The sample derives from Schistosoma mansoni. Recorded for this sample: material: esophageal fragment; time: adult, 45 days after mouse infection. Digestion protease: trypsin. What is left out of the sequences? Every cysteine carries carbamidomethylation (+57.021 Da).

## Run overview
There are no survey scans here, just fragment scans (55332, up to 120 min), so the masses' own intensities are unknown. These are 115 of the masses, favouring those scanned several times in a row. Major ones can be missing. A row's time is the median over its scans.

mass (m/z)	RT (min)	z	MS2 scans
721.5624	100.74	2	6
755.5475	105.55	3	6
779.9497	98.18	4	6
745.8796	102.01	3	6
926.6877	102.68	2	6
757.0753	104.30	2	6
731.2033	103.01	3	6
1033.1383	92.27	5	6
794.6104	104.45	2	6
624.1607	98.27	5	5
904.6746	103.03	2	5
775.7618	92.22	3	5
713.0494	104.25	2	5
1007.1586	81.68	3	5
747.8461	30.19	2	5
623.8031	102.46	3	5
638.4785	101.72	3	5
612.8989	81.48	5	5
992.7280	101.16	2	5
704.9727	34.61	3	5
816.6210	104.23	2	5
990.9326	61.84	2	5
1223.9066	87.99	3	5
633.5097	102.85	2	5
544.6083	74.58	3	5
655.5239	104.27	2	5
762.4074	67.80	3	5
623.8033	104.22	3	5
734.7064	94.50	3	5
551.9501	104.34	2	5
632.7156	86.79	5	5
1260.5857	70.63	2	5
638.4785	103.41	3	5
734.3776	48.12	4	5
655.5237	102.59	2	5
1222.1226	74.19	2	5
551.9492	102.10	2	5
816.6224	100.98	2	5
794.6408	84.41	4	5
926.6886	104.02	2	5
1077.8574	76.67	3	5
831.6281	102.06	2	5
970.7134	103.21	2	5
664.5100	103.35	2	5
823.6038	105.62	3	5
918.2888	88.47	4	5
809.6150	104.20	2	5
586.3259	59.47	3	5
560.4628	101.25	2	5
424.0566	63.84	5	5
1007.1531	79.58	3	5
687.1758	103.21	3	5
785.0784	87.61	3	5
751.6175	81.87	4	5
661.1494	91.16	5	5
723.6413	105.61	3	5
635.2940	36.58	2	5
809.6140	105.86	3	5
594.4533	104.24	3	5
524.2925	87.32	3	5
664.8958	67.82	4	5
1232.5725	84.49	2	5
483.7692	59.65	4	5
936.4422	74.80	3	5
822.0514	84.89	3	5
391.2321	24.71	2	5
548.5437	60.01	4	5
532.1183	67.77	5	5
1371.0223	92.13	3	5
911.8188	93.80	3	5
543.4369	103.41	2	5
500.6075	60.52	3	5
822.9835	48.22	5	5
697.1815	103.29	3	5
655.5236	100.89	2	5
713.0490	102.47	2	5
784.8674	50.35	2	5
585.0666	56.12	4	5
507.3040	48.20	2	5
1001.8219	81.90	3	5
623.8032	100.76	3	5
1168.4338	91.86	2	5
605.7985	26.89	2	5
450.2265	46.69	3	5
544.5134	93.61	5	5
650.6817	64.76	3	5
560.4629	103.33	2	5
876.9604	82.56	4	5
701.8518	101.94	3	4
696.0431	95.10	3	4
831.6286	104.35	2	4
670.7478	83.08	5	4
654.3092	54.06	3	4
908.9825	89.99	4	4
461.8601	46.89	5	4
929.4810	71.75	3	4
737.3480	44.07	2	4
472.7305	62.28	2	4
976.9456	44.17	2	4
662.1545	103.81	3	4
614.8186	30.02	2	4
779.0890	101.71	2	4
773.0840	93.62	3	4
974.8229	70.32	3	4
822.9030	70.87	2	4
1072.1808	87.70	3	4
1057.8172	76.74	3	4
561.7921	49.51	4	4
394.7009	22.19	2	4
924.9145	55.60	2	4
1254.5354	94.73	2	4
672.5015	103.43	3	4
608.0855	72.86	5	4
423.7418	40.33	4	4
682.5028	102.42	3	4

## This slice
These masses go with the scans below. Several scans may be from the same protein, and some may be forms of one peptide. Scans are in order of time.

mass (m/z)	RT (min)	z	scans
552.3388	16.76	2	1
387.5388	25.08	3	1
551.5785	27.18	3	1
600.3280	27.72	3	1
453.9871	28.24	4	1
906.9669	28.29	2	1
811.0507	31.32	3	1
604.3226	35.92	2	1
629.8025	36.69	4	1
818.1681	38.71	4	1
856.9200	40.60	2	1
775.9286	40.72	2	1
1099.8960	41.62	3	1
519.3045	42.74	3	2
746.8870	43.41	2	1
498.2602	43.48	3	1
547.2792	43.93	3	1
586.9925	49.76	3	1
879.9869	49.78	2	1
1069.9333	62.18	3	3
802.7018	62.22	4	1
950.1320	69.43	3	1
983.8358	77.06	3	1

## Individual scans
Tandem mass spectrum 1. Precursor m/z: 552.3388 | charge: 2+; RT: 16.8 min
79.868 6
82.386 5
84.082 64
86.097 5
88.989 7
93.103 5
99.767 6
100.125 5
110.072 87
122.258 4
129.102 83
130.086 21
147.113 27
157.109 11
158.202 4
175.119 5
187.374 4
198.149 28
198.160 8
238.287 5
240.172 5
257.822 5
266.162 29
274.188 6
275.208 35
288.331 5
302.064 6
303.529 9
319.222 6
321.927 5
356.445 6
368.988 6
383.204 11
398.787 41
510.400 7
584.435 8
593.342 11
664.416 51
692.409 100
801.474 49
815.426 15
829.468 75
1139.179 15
Peptide: RPEPIVHKK [confident, 99%]
Fragment assignments: {"Imm-K-17": 84.082, "Imm-L/I": 86.097, "Imm-H": 110.072, "y1-18": 129.102, "y1-17": 130.086, "y1": 147.113, "internal-HK": 266.162, "y2": 275.208, "b3": 383.204, "b5": 593.342, "a6": 664.416, "b6": 692.409, "a7": 801.474, "b7": 829.468}

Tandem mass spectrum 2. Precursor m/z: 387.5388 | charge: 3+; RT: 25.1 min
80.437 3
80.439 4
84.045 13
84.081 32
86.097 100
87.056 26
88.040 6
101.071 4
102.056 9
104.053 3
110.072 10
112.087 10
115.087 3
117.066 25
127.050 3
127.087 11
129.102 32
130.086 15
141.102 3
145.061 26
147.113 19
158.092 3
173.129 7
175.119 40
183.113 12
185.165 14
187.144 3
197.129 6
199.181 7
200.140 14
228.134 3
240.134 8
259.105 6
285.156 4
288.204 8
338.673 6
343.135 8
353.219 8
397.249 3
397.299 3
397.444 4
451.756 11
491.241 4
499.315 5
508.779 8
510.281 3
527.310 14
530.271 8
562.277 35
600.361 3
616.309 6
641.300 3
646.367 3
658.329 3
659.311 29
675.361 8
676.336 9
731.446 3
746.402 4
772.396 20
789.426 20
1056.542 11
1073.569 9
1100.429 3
Peptide: SGNLLEESRR [confident, 99%]
Fragment assignments: {"Imm-E-18": 84.045, "Imm-L/I": 86.097, "Imm-N": 87.056, "Imm-E": 102.056, "Imm-R-17": 112.087, "a2": 117.066, "b2-18": 127.050, "b2": 145.061, "y1-17": 158.092, "y1": 175.119, "internal-NL-28": 200.140, "internal-NL": 228.134, "b3": 259.105, "internal-GNL": 285.156, "y5^2": 338.673, "y7^2": 451.756, "y8^2": 508.779, "y4-17": 530.271, "y5-18": 658.329, "y5-17": 659.311, "y5": 676.336, "y6-17": 772.396, "y6": 789.426, "y9-17": 1056.542, "y9": 1073.569}

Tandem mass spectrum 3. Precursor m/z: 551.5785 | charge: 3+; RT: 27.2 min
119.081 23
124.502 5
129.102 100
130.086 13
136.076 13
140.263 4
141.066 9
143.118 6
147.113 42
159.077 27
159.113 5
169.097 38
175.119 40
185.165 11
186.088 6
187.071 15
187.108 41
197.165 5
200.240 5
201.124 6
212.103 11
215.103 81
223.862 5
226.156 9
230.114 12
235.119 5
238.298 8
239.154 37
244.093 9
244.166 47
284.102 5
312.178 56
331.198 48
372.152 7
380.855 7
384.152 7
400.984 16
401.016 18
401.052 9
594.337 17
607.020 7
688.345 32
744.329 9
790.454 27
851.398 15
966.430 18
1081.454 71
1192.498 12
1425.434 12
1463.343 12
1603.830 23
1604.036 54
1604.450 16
Peptide: VDAGTQDDYHGYSPK [confident, 99%]
Fragment assignments: {"y1-18": 129.102, "y1-17": 130.086, "Imm-Y": 136.076, "y1": 147.113, "a2": 187.108, "internal-AGT-18": 212.103, "b2": 215.103, "y2-18": 226.156, "internal-AGT": 230.114, "internal-DAG": 244.093, "y2": 244.166, "y3": 331.198, "y6": 688.345, "y7": 851.398, "y8": 966.430, "y9": 1081.454, "y10-17": 1192.498}

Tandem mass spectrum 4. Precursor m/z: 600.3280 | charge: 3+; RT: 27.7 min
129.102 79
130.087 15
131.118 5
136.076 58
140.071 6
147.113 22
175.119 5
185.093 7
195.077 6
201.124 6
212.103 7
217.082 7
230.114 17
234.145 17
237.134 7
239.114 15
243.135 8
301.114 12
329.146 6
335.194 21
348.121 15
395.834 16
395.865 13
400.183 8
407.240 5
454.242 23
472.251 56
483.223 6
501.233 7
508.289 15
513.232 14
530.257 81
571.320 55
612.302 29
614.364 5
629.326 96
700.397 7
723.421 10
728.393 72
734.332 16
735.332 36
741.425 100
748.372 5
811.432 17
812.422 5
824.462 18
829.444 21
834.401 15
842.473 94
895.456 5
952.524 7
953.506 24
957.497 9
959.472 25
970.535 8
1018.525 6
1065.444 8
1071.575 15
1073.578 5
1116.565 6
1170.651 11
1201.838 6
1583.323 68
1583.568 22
Peptide: KTANDVVTQTGIVHTSK [confident, 99%]
Fragment assignments: {"y1-18": 129.102, "y1-17": 130.087, "y1": 147.113, "internal-VT": 201.124, "internal-TQ-18": 212.103, "internal-TQ": 230.114, "y2": 234.145, "internal-VH": 237.134, "internal-HT": 239.114, "internal-AND": 301.114, "internal-NDV": 329.146, "y3": 335.194, "internal-ANDV": 400.183, "internal-GIVH": 407.240, "y4-18": 454.242, "y4": 472.251, "b5-17": 513.232, "b5": 530.257, "y5": 571.320, "b6-17": 612.302, "b6": 629.326, "a7": 700.397, "y7-18": 723.421, "b7": 728.393, "y7": 741.425, "b8-18": 811.432, "b8-17": 812.422, "y8-18": 824.462, "b8": 829.444, "y8": 842.473, "y9-18": 952.524, "y9-17": 953.506, "b9": 957.497, "y9": 970.535, "y10": 1071.575, "y11": 1170.651}

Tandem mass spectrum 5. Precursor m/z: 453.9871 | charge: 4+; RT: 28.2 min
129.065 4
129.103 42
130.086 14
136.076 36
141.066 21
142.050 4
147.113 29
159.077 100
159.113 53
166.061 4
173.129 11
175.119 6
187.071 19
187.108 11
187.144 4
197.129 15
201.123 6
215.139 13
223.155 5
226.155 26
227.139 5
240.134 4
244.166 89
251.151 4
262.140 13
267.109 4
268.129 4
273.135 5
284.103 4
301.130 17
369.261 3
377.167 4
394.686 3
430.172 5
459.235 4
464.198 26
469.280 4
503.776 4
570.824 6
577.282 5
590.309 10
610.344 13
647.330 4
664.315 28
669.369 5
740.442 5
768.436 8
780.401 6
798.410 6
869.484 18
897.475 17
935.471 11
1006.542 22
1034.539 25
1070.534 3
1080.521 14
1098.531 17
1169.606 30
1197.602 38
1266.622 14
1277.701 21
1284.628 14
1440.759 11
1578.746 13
Peptide: DASVYHETRPVQSVPK [probable, 90%]
Fragment assignments: {"y1-18": 129.103, "y1-17": 130.086, "Imm-Y": 136.076, "y1": 147.113, "a2": 159.077, "b2": 187.071, "y2-18": 226.155, "y2-17": 227.139, "y2": 244.166, "internal-YHE": 430.172, "y10^2": 570.824, "y11": 1277.701, "y12": 1440.759}

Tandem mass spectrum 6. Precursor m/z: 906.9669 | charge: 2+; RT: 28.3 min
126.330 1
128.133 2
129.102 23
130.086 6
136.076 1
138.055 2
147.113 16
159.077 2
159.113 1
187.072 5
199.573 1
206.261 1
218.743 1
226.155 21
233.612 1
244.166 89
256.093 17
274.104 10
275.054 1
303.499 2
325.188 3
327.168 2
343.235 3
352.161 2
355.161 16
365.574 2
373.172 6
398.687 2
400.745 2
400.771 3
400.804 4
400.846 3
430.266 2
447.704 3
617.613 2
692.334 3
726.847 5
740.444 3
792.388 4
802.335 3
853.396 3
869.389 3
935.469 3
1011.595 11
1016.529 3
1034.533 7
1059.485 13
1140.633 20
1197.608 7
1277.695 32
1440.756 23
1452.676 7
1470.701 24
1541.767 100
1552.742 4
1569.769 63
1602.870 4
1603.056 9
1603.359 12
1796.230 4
Same neutral mass as scan 5, in a different charge state and at about the same time. Shared peaks include that scan's b2, y1, y2, y11 and y12.
Peptide: DASVYHETRPVQSVPK [confident, 99%]
Fragment assignments: {"y1-18": 129.102, "y1-17": 130.086, "Imm-Y": 136.076, "y1": 147.113, "a2": 159.077, "b2": 187.072, "y2-18": 226.155, "y2": 244.166, "b3-18": 256.093, "b3": 274.104, "internal-PVQ": 325.188, "y3": 343.235, "b4-18": 355.161, "b4": 373.172, "y4": 430.266, "b12^2": 692.334, "b13-18^2": 726.847, "b7": 802.335, "y9": 1011.595, "b9": 1059.485, "y10": 1140.633, "y11": 1277.695, "y12": 1440.756, "b13-18": 1452.676, "b13": 1470.701, "a14": 1541.767, "b14-17": 1552.742, "b14": 1569.769}

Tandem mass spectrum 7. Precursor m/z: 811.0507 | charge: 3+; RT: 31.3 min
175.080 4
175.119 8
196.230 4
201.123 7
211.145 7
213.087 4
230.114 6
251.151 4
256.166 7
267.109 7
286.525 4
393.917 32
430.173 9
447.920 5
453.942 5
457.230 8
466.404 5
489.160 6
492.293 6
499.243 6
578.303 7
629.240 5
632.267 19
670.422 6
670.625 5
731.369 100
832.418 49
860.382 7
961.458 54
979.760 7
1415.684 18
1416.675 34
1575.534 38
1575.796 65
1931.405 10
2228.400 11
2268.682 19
Peptide: GVVETTYHEPQTQETPTQTER [probable, 90%]
Fragment assignments: {"y1": 175.119, "b3": 256.166, "internal-YHE": 430.173, "y6": 731.369, "y7": 832.418, "y8": 961.458, "y12": 1415.684}

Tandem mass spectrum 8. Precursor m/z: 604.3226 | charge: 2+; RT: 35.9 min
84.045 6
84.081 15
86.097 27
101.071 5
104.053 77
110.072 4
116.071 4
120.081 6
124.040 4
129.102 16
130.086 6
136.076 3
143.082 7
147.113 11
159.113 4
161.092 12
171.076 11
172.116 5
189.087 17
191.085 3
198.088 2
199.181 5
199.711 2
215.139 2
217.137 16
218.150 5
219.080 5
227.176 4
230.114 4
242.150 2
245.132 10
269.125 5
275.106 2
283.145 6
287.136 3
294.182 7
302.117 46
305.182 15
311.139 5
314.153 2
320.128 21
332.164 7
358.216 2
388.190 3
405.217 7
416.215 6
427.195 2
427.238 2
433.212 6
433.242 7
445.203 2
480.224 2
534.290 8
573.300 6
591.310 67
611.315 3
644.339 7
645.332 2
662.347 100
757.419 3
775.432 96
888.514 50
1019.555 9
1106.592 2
Peptide: TSMLLAGTQSAK [confident, 99%]
Fragment assignments: {"Imm-Q-17": 84.045, "Imm-K-17": 84.081, "Imm-L/I": 86.097, "Imm-Q": 101.071, "Imm-M": 104.053, "y1-18": 129.102, "y1-17": 130.086, "y1": 147.113, "a2": 161.092, "b2-18": 171.076, "b2": 189.087, "internal-SM-28": 191.085, "internal-LL-28": 199.181, "internal-ML-28": 217.137, "y2": 218.150, "internal-SM": 219.080, "internal-LL": 227.176, "internal-TQ": 230.114, "internal-LAG": 242.150, "internal-ML": 245.132, "internal-GTQ-18": 269.125, "internal-GTQ": 287.136, "b3-18": 302.117, "y3": 305.182, "internal-SML-18": 314.153, "b3": 320.128, "internal-SML": 332.164, "internal-MLL": 358.216, "a4": 405.217, "y4-17": 416.215, "b4": 433.212, "y4": 433.242, "y5": 534.290, "y6-18": 573.300, "y6": 591.310, "y7-18": 644.339, "y7": 662.347, "y8-18": 757.419, "y8": 775.432, "y9": 888.514, "y10": 1019.555, "y11": 1106.592}

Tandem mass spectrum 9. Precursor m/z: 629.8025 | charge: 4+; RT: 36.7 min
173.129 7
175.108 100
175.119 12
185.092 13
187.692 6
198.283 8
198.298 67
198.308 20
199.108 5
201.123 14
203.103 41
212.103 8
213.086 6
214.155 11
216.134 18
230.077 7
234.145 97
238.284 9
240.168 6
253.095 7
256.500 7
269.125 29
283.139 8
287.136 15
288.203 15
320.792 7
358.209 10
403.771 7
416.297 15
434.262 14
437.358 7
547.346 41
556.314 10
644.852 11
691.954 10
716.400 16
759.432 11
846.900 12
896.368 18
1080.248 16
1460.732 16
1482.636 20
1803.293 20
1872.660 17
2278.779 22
Peptide: TTGTQISHDDGDGGRNEIDLSISK [probable, 90%]
Fragment assignments: {"internal-IS-28": 173.129, "a2": 175.108, "b2-18": 185.092, "internal-IS": 201.123, "b2": 203.103, "y2-18": 216.134, "internal-GDG": 230.077, "y2": 234.145, "internal-HD": 253.095, "internal-GTQ-18": 269.125, "internal-GTQ": 287.136, "y4": 434.262, "y5": 547.346, "y12^2": 644.852, "y14": 1460.732}

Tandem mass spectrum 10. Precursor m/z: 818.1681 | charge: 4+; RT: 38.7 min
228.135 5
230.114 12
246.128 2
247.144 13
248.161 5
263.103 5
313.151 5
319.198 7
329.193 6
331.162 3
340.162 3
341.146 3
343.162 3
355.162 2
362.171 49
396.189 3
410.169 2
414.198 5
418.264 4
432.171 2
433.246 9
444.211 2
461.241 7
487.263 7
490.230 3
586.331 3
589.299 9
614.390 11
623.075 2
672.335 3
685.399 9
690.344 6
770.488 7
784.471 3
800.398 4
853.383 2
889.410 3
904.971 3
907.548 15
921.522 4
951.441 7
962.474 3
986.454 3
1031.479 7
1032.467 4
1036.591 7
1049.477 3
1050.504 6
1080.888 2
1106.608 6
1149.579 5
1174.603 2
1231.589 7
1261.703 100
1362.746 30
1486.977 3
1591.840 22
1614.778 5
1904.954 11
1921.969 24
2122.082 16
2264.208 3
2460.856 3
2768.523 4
Peptide: VFDVQTQSGSVTVNSETQTPQEHRPVVATK [confident, 99%]
Fragment assignments: {"internal-VQ": 228.135, "internal-QT": 230.114, "b2": 247.144, "y2": 248.161, "internal-FD": 263.103, "internal-TQT-18": 313.151, "y3": 319.198, "internal-TQT": 331.162, "internal-DVQ": 343.162, "internal-PQE": 355.162, "b3": 362.171, "y4": 418.264, "internal-NSET": 432.171, "a4": 433.246, "internal-DVQT": 444.211, "b4": 461.241, "internal-FDVQ": 490.230, "b5": 589.299, "y6": 614.390, "b6-18": 672.335, "b6": 690.344, "y7": 770.488, "b7-18": 800.398, "y8": 907.548, "b10-18": 1031.479, "b10-17": 1032.467, "y9": 1036.591, "y22-17^2": 1174.603, "b12-18": 1231.589, "y11": 1261.703, "y12": 1362.746, "y14": 1591.840, "y17-17": 1904.954, "y17": 1921.969, "y19": 2122.082}

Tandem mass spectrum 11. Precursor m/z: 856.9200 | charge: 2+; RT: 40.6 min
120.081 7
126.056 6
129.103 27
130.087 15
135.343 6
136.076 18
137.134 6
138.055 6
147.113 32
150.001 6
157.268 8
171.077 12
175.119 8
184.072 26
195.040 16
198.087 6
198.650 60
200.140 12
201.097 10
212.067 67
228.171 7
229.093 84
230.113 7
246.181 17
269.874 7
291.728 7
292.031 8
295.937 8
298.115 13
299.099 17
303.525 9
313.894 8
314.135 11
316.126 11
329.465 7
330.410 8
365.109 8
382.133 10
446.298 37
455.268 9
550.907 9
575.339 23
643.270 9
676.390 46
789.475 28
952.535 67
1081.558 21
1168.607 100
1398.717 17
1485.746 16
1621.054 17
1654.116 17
Peptide: NNSTQSEYITETVVK [confident, 99%]
Fragment assignments: {"y1-18": 129.103, "y1-17": 130.087, "Imm-Y": 136.076, "y1": 147.113, "a2": 201.097, "b2-17": 212.067, "y2-18": 228.171, "b2": 229.093, "internal-TQ": 230.113, "y2": 246.181, "b3-18": 298.115, "b3-17": 299.099, "b3": 316.126, "y4": 446.298, "y5": 575.339, "y6": 676.390, "y7": 789.475, "y8": 952.535, "y10": 1168.607}

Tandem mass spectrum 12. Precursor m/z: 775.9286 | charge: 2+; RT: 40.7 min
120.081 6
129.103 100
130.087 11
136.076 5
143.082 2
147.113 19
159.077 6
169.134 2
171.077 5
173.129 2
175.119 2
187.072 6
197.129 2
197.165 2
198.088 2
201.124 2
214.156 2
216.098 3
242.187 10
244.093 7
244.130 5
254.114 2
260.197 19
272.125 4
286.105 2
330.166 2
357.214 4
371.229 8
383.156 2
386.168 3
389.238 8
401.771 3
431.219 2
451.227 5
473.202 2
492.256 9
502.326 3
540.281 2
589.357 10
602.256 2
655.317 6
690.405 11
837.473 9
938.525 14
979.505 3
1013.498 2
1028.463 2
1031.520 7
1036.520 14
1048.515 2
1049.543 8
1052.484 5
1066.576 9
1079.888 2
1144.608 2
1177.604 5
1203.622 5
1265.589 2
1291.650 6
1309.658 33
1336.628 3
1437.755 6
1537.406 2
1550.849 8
Peptide: IKDQQTFTSIELK [confident, 99%]
Fragment assignments: {"Imm-F": 120.081, "y1-18": 129.103, "y1-17": 130.087, "y1": 147.113, "internal-SI-28": 173.129, "internal-SI": 201.124, "internal-DQ-28": 216.098, "b2": 242.187, "internal-DQ": 244.093, "internal-KD": 244.130, "y2": 260.197, "internal-SIE": 330.166, "b3": 357.214, "y3-18": 371.229, "y3": 389.238, "b7^2": 431.219, "internal-DQQT": 473.202, "y4": 502.326, "y5": 589.357, "y6": 690.405, "y7": 837.473, "y8": 938.525, "b9-18": 1031.520, "b9": 1049.543, "y9": 1066.576, "b10-18": 1144.608, "y10-17": 1177.604, "b11": 1291.650, "y11": 1309.658, "y12": 1437.755, "precursor": 1550.849}

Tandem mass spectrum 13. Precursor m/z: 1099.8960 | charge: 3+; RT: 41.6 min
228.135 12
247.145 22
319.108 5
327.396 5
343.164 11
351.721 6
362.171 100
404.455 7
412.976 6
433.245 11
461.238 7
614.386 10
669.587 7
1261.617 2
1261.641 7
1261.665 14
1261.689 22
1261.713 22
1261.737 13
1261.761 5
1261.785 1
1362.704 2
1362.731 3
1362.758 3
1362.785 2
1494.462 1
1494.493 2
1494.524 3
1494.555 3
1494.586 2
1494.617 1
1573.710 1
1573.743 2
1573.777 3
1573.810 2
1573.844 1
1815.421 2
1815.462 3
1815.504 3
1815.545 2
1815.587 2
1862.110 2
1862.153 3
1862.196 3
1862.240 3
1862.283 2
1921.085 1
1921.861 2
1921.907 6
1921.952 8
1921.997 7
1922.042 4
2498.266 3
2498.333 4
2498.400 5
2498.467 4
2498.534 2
Peptide: VFDVQTQSGTVTINSETQTPQEHRPVVATK [possible, 60%]; other [possible, 40%]
Fragment assignments: {"internal-VQ": 228.135, "b2": 247.145, "internal-DVQ": 343.164, "b3": 362.171, "a4": 433.245, "b4": 461.238, "y6": 614.386, "y11": 1261.713, "y12": 1362.758, "y14-18": 1573.844, "y17": 1921.952}

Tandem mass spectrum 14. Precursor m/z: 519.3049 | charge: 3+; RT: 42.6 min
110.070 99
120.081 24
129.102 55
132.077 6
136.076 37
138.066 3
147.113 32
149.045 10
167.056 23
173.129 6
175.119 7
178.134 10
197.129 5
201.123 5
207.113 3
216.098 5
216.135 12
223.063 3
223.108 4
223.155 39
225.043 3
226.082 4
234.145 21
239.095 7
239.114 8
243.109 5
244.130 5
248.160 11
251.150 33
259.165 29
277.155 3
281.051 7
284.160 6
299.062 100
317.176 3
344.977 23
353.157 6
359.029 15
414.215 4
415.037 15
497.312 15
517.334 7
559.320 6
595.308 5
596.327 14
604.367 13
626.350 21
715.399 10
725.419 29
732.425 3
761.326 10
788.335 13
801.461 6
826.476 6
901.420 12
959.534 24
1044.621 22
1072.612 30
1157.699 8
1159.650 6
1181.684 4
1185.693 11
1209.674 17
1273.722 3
Peptide: KPTLDAVVQSGVITK [probable, 90%]
Fragment assignments: {"y1-18": 129.102, "y1": 147.113, "y2": 248.160, "y5": 517.334, "y6": 604.367, "b6": 626.350, "y7-17": 715.399, "b7": 725.419, "y7": 732.425}

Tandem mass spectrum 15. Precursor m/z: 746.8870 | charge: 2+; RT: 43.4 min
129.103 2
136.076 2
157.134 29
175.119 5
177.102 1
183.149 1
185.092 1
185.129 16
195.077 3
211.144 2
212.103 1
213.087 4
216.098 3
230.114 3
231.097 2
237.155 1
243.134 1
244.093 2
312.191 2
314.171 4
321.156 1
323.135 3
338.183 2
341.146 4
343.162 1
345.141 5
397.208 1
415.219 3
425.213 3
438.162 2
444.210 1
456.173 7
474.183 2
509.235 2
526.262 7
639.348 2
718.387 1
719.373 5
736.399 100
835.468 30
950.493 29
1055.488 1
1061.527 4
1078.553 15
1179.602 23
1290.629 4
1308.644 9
Peptide: AIETQDVPITSYR [confident, 99%]
Fragment assignments: {"Imm-Y": 136.076, "a2": 157.134, "y1": 175.119, "internal-PI-28": 183.149, "b2": 185.129, "internal-PI": 211.144, "internal-TQ-18": 212.103, "internal-ET-18": 213.087, "internal-QD-28": 216.098, "internal-TQ": 230.114, "internal-ET": 231.097, "internal-IE": 243.134, "internal-QD": 244.093, "internal-PIT": 312.191, "b3": 314.171, "y2-17": 321.156, "y2": 338.183, "internal-QDV": 343.162, "internal-TQD": 345.141, "b4-18": 397.208, "b4": 415.219, "y3": 425.213, "internal-TQDV": 444.210, "internal-ETQD": 474.183, "y4-17": 509.235, "y4": 526.262, "y5": 639.348, "y6-18": 718.387, "y6-17": 719.373, "y6": 736.399, "y7": 835.468, "y8": 950.493, "y9-17": 1061.527, "y9": 1078.553, "y10": 1179.602, "y11-18": 1290.629, "y11": 1308.644}

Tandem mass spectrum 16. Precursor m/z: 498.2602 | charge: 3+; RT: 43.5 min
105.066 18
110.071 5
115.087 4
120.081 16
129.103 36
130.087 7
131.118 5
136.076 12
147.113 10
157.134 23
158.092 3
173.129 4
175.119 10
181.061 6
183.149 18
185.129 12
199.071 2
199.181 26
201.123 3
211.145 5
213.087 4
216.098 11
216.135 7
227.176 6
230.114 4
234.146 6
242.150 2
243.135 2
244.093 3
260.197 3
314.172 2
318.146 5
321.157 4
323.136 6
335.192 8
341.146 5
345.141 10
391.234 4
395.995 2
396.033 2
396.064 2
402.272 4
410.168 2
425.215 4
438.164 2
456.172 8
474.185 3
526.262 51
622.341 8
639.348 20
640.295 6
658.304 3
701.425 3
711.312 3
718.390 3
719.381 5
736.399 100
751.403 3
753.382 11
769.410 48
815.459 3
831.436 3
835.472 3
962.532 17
Same neutral mass as scan 15, at another charge and at about the same time. Recurring here: that scan's b2, b3, y1, y3, y4, y5, y6 and y7.
Peptide: AIETQDVPITSYR [confident, 99%]
Fragment assignments: {"Imm-Y": 136.076, "a2": 157.134, "y1-17": 158.092, "y1": 175.119, "internal-PI-28": 183.149, "b2": 185.129, "internal-PI": 211.145, "internal-QD-28": 216.098, "internal-TQ": 230.114, "internal-IE": 243.135, "internal-QD": 244.093, "b3": 314.172, "y2-17": 321.157, "internal-TQD": 345.141, "y3": 425.215, "internal-ETQD": 474.185, "y4": 526.262, "y5": 639.348, "b6-18": 640.295, "b6": 658.304, "y6-18": 718.390, "y6": 736.399, "y7": 835.472}

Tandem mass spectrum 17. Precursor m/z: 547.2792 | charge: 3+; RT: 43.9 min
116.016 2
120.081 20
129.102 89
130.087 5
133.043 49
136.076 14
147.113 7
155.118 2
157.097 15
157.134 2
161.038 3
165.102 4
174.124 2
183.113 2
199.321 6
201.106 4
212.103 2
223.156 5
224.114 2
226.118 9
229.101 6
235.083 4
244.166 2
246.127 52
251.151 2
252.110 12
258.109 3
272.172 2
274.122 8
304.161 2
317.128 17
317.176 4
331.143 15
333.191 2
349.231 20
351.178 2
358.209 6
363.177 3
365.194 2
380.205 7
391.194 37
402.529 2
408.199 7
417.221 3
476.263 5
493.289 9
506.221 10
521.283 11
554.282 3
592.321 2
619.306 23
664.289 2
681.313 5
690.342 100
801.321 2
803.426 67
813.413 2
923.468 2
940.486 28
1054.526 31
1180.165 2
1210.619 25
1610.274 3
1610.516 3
Peptide: GVCIGVNHLALDSER [confident, 99%]
Fragment assignments: {"a2": 129.102, "Imm-C(cam)": 133.043, "b2": 157.097, "internal-HL-28": 223.156, "internal-NH-28": 224.114, "internal-CI-28": 246.127, "internal-HL": 251.151, "internal-NH": 252.110, "internal-CI": 274.122, "y2": 304.161, "b3": 317.128, "internal-CIG": 331.143, "internal-VNH": 351.178, "internal-NHL": 365.194, "y3": 391.194, "internal-GVNH": 408.199, "y4": 506.221, "y5": 619.306, "y6": 690.342, "y7": 803.426, "y8-17": 923.468, "y8": 940.486, "y9": 1054.526, "y11": 1210.619}

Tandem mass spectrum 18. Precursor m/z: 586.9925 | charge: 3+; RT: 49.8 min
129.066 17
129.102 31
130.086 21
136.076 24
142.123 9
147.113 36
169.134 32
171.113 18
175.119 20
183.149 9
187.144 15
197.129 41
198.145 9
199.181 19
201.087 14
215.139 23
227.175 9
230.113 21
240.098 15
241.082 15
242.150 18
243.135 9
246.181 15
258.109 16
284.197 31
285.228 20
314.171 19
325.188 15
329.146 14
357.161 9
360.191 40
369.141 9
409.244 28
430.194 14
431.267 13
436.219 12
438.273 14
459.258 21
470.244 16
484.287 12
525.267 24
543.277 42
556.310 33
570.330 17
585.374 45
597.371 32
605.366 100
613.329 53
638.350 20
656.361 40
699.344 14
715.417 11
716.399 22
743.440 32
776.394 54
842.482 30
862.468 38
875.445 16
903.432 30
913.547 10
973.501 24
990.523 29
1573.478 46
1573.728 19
Peptide: ITQAELIQEQPVYVK [confident, 99%]
Fragment assignments: {"y1-18": 129.102, "y1-17": 130.086, "Imm-Y": 136.076, "y1": 147.113, "a2": 187.144, "b2-18": 197.129, "b2": 215.139, "y2": 246.181, "internal-AEL": 314.171, "b3-18": 325.188, "internal-QAE": 329.146, "internal-PVY": 360.191, "y3": 409.244, "internal-TQAE": 430.194, "internal-PVYV": 459.258, "b5-18": 525.267, "b5": 543.277, "y5": 605.366, "b6-18": 638.350, "b6": 656.361, "y6-17": 716.399, "y7": 862.468, "y8-17": 973.501, "y8": 990.523}

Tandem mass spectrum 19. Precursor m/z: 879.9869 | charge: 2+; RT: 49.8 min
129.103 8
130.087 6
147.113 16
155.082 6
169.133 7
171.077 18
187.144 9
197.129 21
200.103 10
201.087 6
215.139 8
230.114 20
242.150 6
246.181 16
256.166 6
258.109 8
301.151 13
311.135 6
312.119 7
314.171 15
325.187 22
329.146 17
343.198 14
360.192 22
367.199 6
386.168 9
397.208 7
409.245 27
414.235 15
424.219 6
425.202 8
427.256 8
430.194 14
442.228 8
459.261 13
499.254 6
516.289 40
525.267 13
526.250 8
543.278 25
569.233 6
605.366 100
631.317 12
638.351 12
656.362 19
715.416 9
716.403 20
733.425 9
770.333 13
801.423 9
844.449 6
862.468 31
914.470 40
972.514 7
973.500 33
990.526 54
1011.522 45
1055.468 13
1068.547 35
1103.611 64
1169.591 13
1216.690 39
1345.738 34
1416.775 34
Same neutral mass as scan 18, in a different charge state and at about the same time. The peaks in common include that scan's b5, b6, y1, y2, y3, y5, y7 and y8.
Peptide: ITQAELIQEQPVYVK [confident, 99%]
Fragment assignments: {"y1-18": 129.103, "y1-17": 130.087, "y1": 147.113, "a2": 187.144, "b2-18": 197.129, "internal-QA": 200.103, "internal-AE": 201.087, "b2": 215.139, "internal-TQ": 230.114, "internal-IQ": 242.150, "y2": 246.181, "internal-QE": 258.109, "internal-TQA": 301.151, "internal-QAE-18": 311.135, "internal-AEL": 314.171, "b3-18": 325.187, "internal-QAE": 329.146, "b3": 343.198, "internal-PVY": 360.192, "internal-QEQ": 386.168, "b4-17": 397.208, "y3": 409.245, "b4": 414.235, "internal-AELI": 427.256, "internal-TQAE": 430.194, "internal-QAEL": 442.228, "internal-PVYV": 459.261, "internal-IQEQ": 499.254, "b5-18": 525.267, "b5-17": 526.250, "b5": 543.278, "y5": 605.366, "b6-18": 638.351, "b6": 656.362, "y6-17": 716.403, "y6": 733.425, "y7-18": 844.449, "y7": 862.468, "y8-18": 972.514, "y8-17": 973.500, "y8": 990.526, "y9": 1103.611, "y10": 1216.690, "y11": 1345.738, "y12": 1416.775}

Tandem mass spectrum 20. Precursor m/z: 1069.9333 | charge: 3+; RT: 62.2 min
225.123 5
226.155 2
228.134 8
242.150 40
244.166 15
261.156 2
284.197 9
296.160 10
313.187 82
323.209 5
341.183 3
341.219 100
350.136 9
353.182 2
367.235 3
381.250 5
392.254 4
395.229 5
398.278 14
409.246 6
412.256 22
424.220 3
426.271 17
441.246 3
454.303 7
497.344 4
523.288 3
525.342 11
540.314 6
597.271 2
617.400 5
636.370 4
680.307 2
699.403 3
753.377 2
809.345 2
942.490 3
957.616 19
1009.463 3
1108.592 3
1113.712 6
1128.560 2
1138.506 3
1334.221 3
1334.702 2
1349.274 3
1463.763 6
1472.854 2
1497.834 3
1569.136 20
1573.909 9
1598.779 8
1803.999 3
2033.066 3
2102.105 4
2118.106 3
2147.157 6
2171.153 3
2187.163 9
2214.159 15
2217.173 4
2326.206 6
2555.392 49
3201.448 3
Peptide: LQAIVQPPTINTETQTMVERPPPVILPPK [confident, 99%]
Fragment assignments: {"b2-17": 225.123, "y2-18": 226.155, "internal-VQ": 228.134, "b2": 242.150, "y2": 244.166, "y5^2": 284.197, "b3-17": 296.160, "b3": 313.187, "y3-18": 323.209, "y3": 341.219, "a4": 398.278, "b4-17": 409.246, "internal-QAIV": 412.256, "internal-QPPT": 424.220, "b4": 426.271, "y4": 454.303, "a5": 497.344, "internal-PPTIN": 523.288, "b5": 525.342, "internal-PPPVIL": 617.400, "b6-17": 636.370, "y9": 957.616, "y10": 1113.712, "y13": 1472.854, "y14": 1573.909, "y19": 2147.157, "y23": 2555.392}

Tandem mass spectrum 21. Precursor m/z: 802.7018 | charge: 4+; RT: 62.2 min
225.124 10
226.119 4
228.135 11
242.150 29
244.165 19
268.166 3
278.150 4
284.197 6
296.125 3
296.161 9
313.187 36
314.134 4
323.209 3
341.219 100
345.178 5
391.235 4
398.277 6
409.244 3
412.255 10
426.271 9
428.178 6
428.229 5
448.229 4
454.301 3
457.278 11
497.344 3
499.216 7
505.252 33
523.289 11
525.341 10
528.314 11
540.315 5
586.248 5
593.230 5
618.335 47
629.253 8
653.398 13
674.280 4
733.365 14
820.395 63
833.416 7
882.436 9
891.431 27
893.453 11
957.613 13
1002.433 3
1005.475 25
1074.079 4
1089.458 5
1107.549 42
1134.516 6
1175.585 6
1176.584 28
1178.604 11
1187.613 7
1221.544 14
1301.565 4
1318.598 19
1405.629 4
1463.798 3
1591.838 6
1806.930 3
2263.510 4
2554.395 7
Same neutral mass as scan 20, in a different charge state and at about the same time. Recurring here: scan 20's b3, b4, b5, y2, y3, y4, y5^2 and y9.
Peptide: LQAIVQPPTINTETQTMVERPPPVILPPK [probable, 90%]
Fragment assignments: {"b2-17": 225.124, "b2": 242.150, "y2": 244.165, "y5^2": 284.197, "b3-17": 296.161, "b3": 313.187, "y3-18": 323.209, "y3": 341.219, "internal-PPPV": 391.235, "a4": 398.277, "b4-17": 409.244, "internal-QAIV": 412.255, "b4": 426.271, "y4": 454.301, "a5": 497.344, "internal-PPTIN": 523.289, "b5": 525.341, "b6": 653.398, "y9": 957.613, "y19^2": 1074.079}
Probably mixed in: SGVTSMEFYSPSENASDIGSWR (3+), giving b4 345.178, y3 448.229, y4 505.252, y5 618.335, y6 733.365, y7 820.395, y8 891.431, y9 1005.475, b10 1089.458, y10 1134.516, y11 1221.544, y12 1318.598, y13 1405.629

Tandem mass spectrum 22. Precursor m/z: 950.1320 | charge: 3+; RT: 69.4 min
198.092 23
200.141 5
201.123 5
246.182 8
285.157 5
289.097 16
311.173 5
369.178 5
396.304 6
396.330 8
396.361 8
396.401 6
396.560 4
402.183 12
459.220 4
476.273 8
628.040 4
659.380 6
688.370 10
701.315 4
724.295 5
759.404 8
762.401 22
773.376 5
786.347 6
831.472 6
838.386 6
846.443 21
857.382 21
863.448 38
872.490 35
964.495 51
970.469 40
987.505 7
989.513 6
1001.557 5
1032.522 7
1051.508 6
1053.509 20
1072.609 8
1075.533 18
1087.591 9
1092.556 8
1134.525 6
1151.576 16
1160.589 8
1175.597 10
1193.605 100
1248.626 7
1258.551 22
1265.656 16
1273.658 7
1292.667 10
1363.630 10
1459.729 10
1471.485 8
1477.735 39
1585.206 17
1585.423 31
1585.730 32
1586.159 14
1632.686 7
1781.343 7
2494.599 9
Peptide: KYS(+79.97)VLDAICQIGQVTQTTGTQTEVK [confident, 98%]
Fragment assignments: {"internal-VT": 201.123, "y2": 246.182, "internal-GQV": 285.157, "internal-CQ": 289.097, "internal-ICQ": 402.183, "y4": 476.273, "b6-98": 688.370, "b7-98": 759.404, "y7": 762.401, "b6": 786.347, "b7": 857.382, "y8": 863.448, "b8-98": 872.490, "y9": 964.495, "b8": 970.469, "y18-18^2": 987.505, "b9-98": 1032.522, "y10-17": 1075.533, "y10": 1092.556, "b10-98": 1160.589, "y11-18": 1175.597, "y11": 1193.605, "b10": 1258.551, "b11-98": 1273.658, "y12": 1292.667}

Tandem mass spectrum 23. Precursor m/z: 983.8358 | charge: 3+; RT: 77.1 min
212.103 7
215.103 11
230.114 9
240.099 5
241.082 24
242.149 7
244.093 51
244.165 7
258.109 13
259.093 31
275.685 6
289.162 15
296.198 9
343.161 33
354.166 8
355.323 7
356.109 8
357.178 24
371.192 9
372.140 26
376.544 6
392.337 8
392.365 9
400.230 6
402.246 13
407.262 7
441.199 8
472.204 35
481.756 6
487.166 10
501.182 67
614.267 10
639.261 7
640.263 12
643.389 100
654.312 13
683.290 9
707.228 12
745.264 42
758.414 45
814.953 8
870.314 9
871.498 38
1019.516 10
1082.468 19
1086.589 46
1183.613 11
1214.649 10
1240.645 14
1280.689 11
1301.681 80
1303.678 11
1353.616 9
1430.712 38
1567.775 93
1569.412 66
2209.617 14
Peptide: VDQELSLIDQLQHESQSQLDQLINR [confident, 99%]
Fragment assignments: {"b2": 215.103, "internal-QE-28": 230.114, "internal-QE-18": 240.099, "internal-QL": 242.149, "internal-DQ": 244.093, "internal-QE": 258.109, "y2": 289.162, "b3": 343.161, "internal-IDQ": 357.178, "internal-QEL": 371.192, "y3": 402.246, "b4": 472.204, "y5": 643.389, "b6-18": 654.312, "y6": 758.414, "y7": 871.498, "y9": 1086.589, "y10": 1214.649, "y11": 1301.681, "y12": 1430.712, "y13": 1567.775}

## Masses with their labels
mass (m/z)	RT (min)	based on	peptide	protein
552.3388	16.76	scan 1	RPEPIVHKK	SH3_10 domain-containing protein (A0A5K4F489)
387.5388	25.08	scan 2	SGNLLEESRR	SH3_10 domain-containing protein (A0A5K4F489)
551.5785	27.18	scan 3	VDAGTQDDYHGYSPK	SH3_10 domain-containing protein (A0A5K4F489)
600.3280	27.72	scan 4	KTANDVVTQTGIVHTSK	SH3_10 domain-containing protein (A0A5K4F489)
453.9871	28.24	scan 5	DASVYHETRPVQSVPK	SH3_10 domain-containing protein (A0A5K4F489)
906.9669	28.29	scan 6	DASVYHETRPVQSVPK	SH3_10 domain-containing protein (A0A5K4F489)
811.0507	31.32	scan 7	GVVETTYHEPQTQETPTQTER	SH3_10 domain-containing protein (A0A5K4F489)
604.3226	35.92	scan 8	TSMLLAGTQSAK	SH3_10 domain-containing protein (A0A5K4F489)
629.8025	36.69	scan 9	TTGTQISHDDGDGGRNEIDLSISK	SH3_10 domain-containing protein (A0A5K4F489)
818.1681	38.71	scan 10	VFDVQTQSGSVTVNSETQTPQEHRPVVATK	SH3_10 domain-containing protein (A0A5K4F489)
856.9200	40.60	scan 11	NNSTQSEYITETVVK	SH3_10 domain-containing protein (A0A5K4F489)
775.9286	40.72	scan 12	IKDQQTFTSIELK	SH3_10 domain-containing protein (A0A5K4F489)
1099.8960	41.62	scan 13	VFDVQTQSGTVTINSETQTPQEHRPVVATK (uncertain)	SH3_10 domain-containing protein (A0A5K4F489), if the peptide is right
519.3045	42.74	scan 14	KPTLDAVVQSGVITK	SH3_10 domain-containing protein (A0A5K4F489)
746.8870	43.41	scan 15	AIETQDVPITSYR	SH3_10 domain-containing protein (A0A5K4F489)
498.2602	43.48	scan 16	AIETQDVPITSYR	SH3_10 domain-containing protein (A0A5K4F489)
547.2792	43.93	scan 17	GVCIGVNHLALDSER	SH3_10 domain-containing protein (A0A5K4F489)
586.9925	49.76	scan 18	ITQAELIQEQPVYVK	SH3_10 domain-containing protein (A0A5K4F489)
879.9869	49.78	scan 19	ITQAELIQEQPVYVK	SH3_10 domain-containing protein (A0A5K4F489)
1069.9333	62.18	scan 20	LQAIVQPPTINTETQTMVERPPPVILPPK	SH3_10 domain-containing protein (A0A5K4F489)
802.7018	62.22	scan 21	LQAIVQPPTINTETQTMVERPPPVILPPK	SH3_10 domain-containing protein (A0A5K4F489)
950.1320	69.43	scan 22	KYS(+79.97)VLDAICQIGQVTQTTGTQTEVK	SH3_10 domain-containing protein (A0A5K4F489)
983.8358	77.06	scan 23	VDQELSLIDQLQHESQSQLDQLINR	SH3_10 domain-containing protein (A0A5K4F489)

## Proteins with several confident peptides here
- Scans 1, 2, 3, 4, 5, 6, 7, 8, 9, 10, 11, 12, 14, 15, 16, 17, 18, 19, 20, 21, 22 and 23: 18 peptides of SH3_10 domain-containing protein (A0A5K4F489). These scans cover residues 19-33, 206-215, 448-472, 558-581, 607-621, 654-683, 695-719, 883-899, 915-927, 971-982, 1066-1080, 1669-1689, 1692-1704, 1752-1826 and 2003-2011 of its 2426 residues. Scan 13 may belong here too.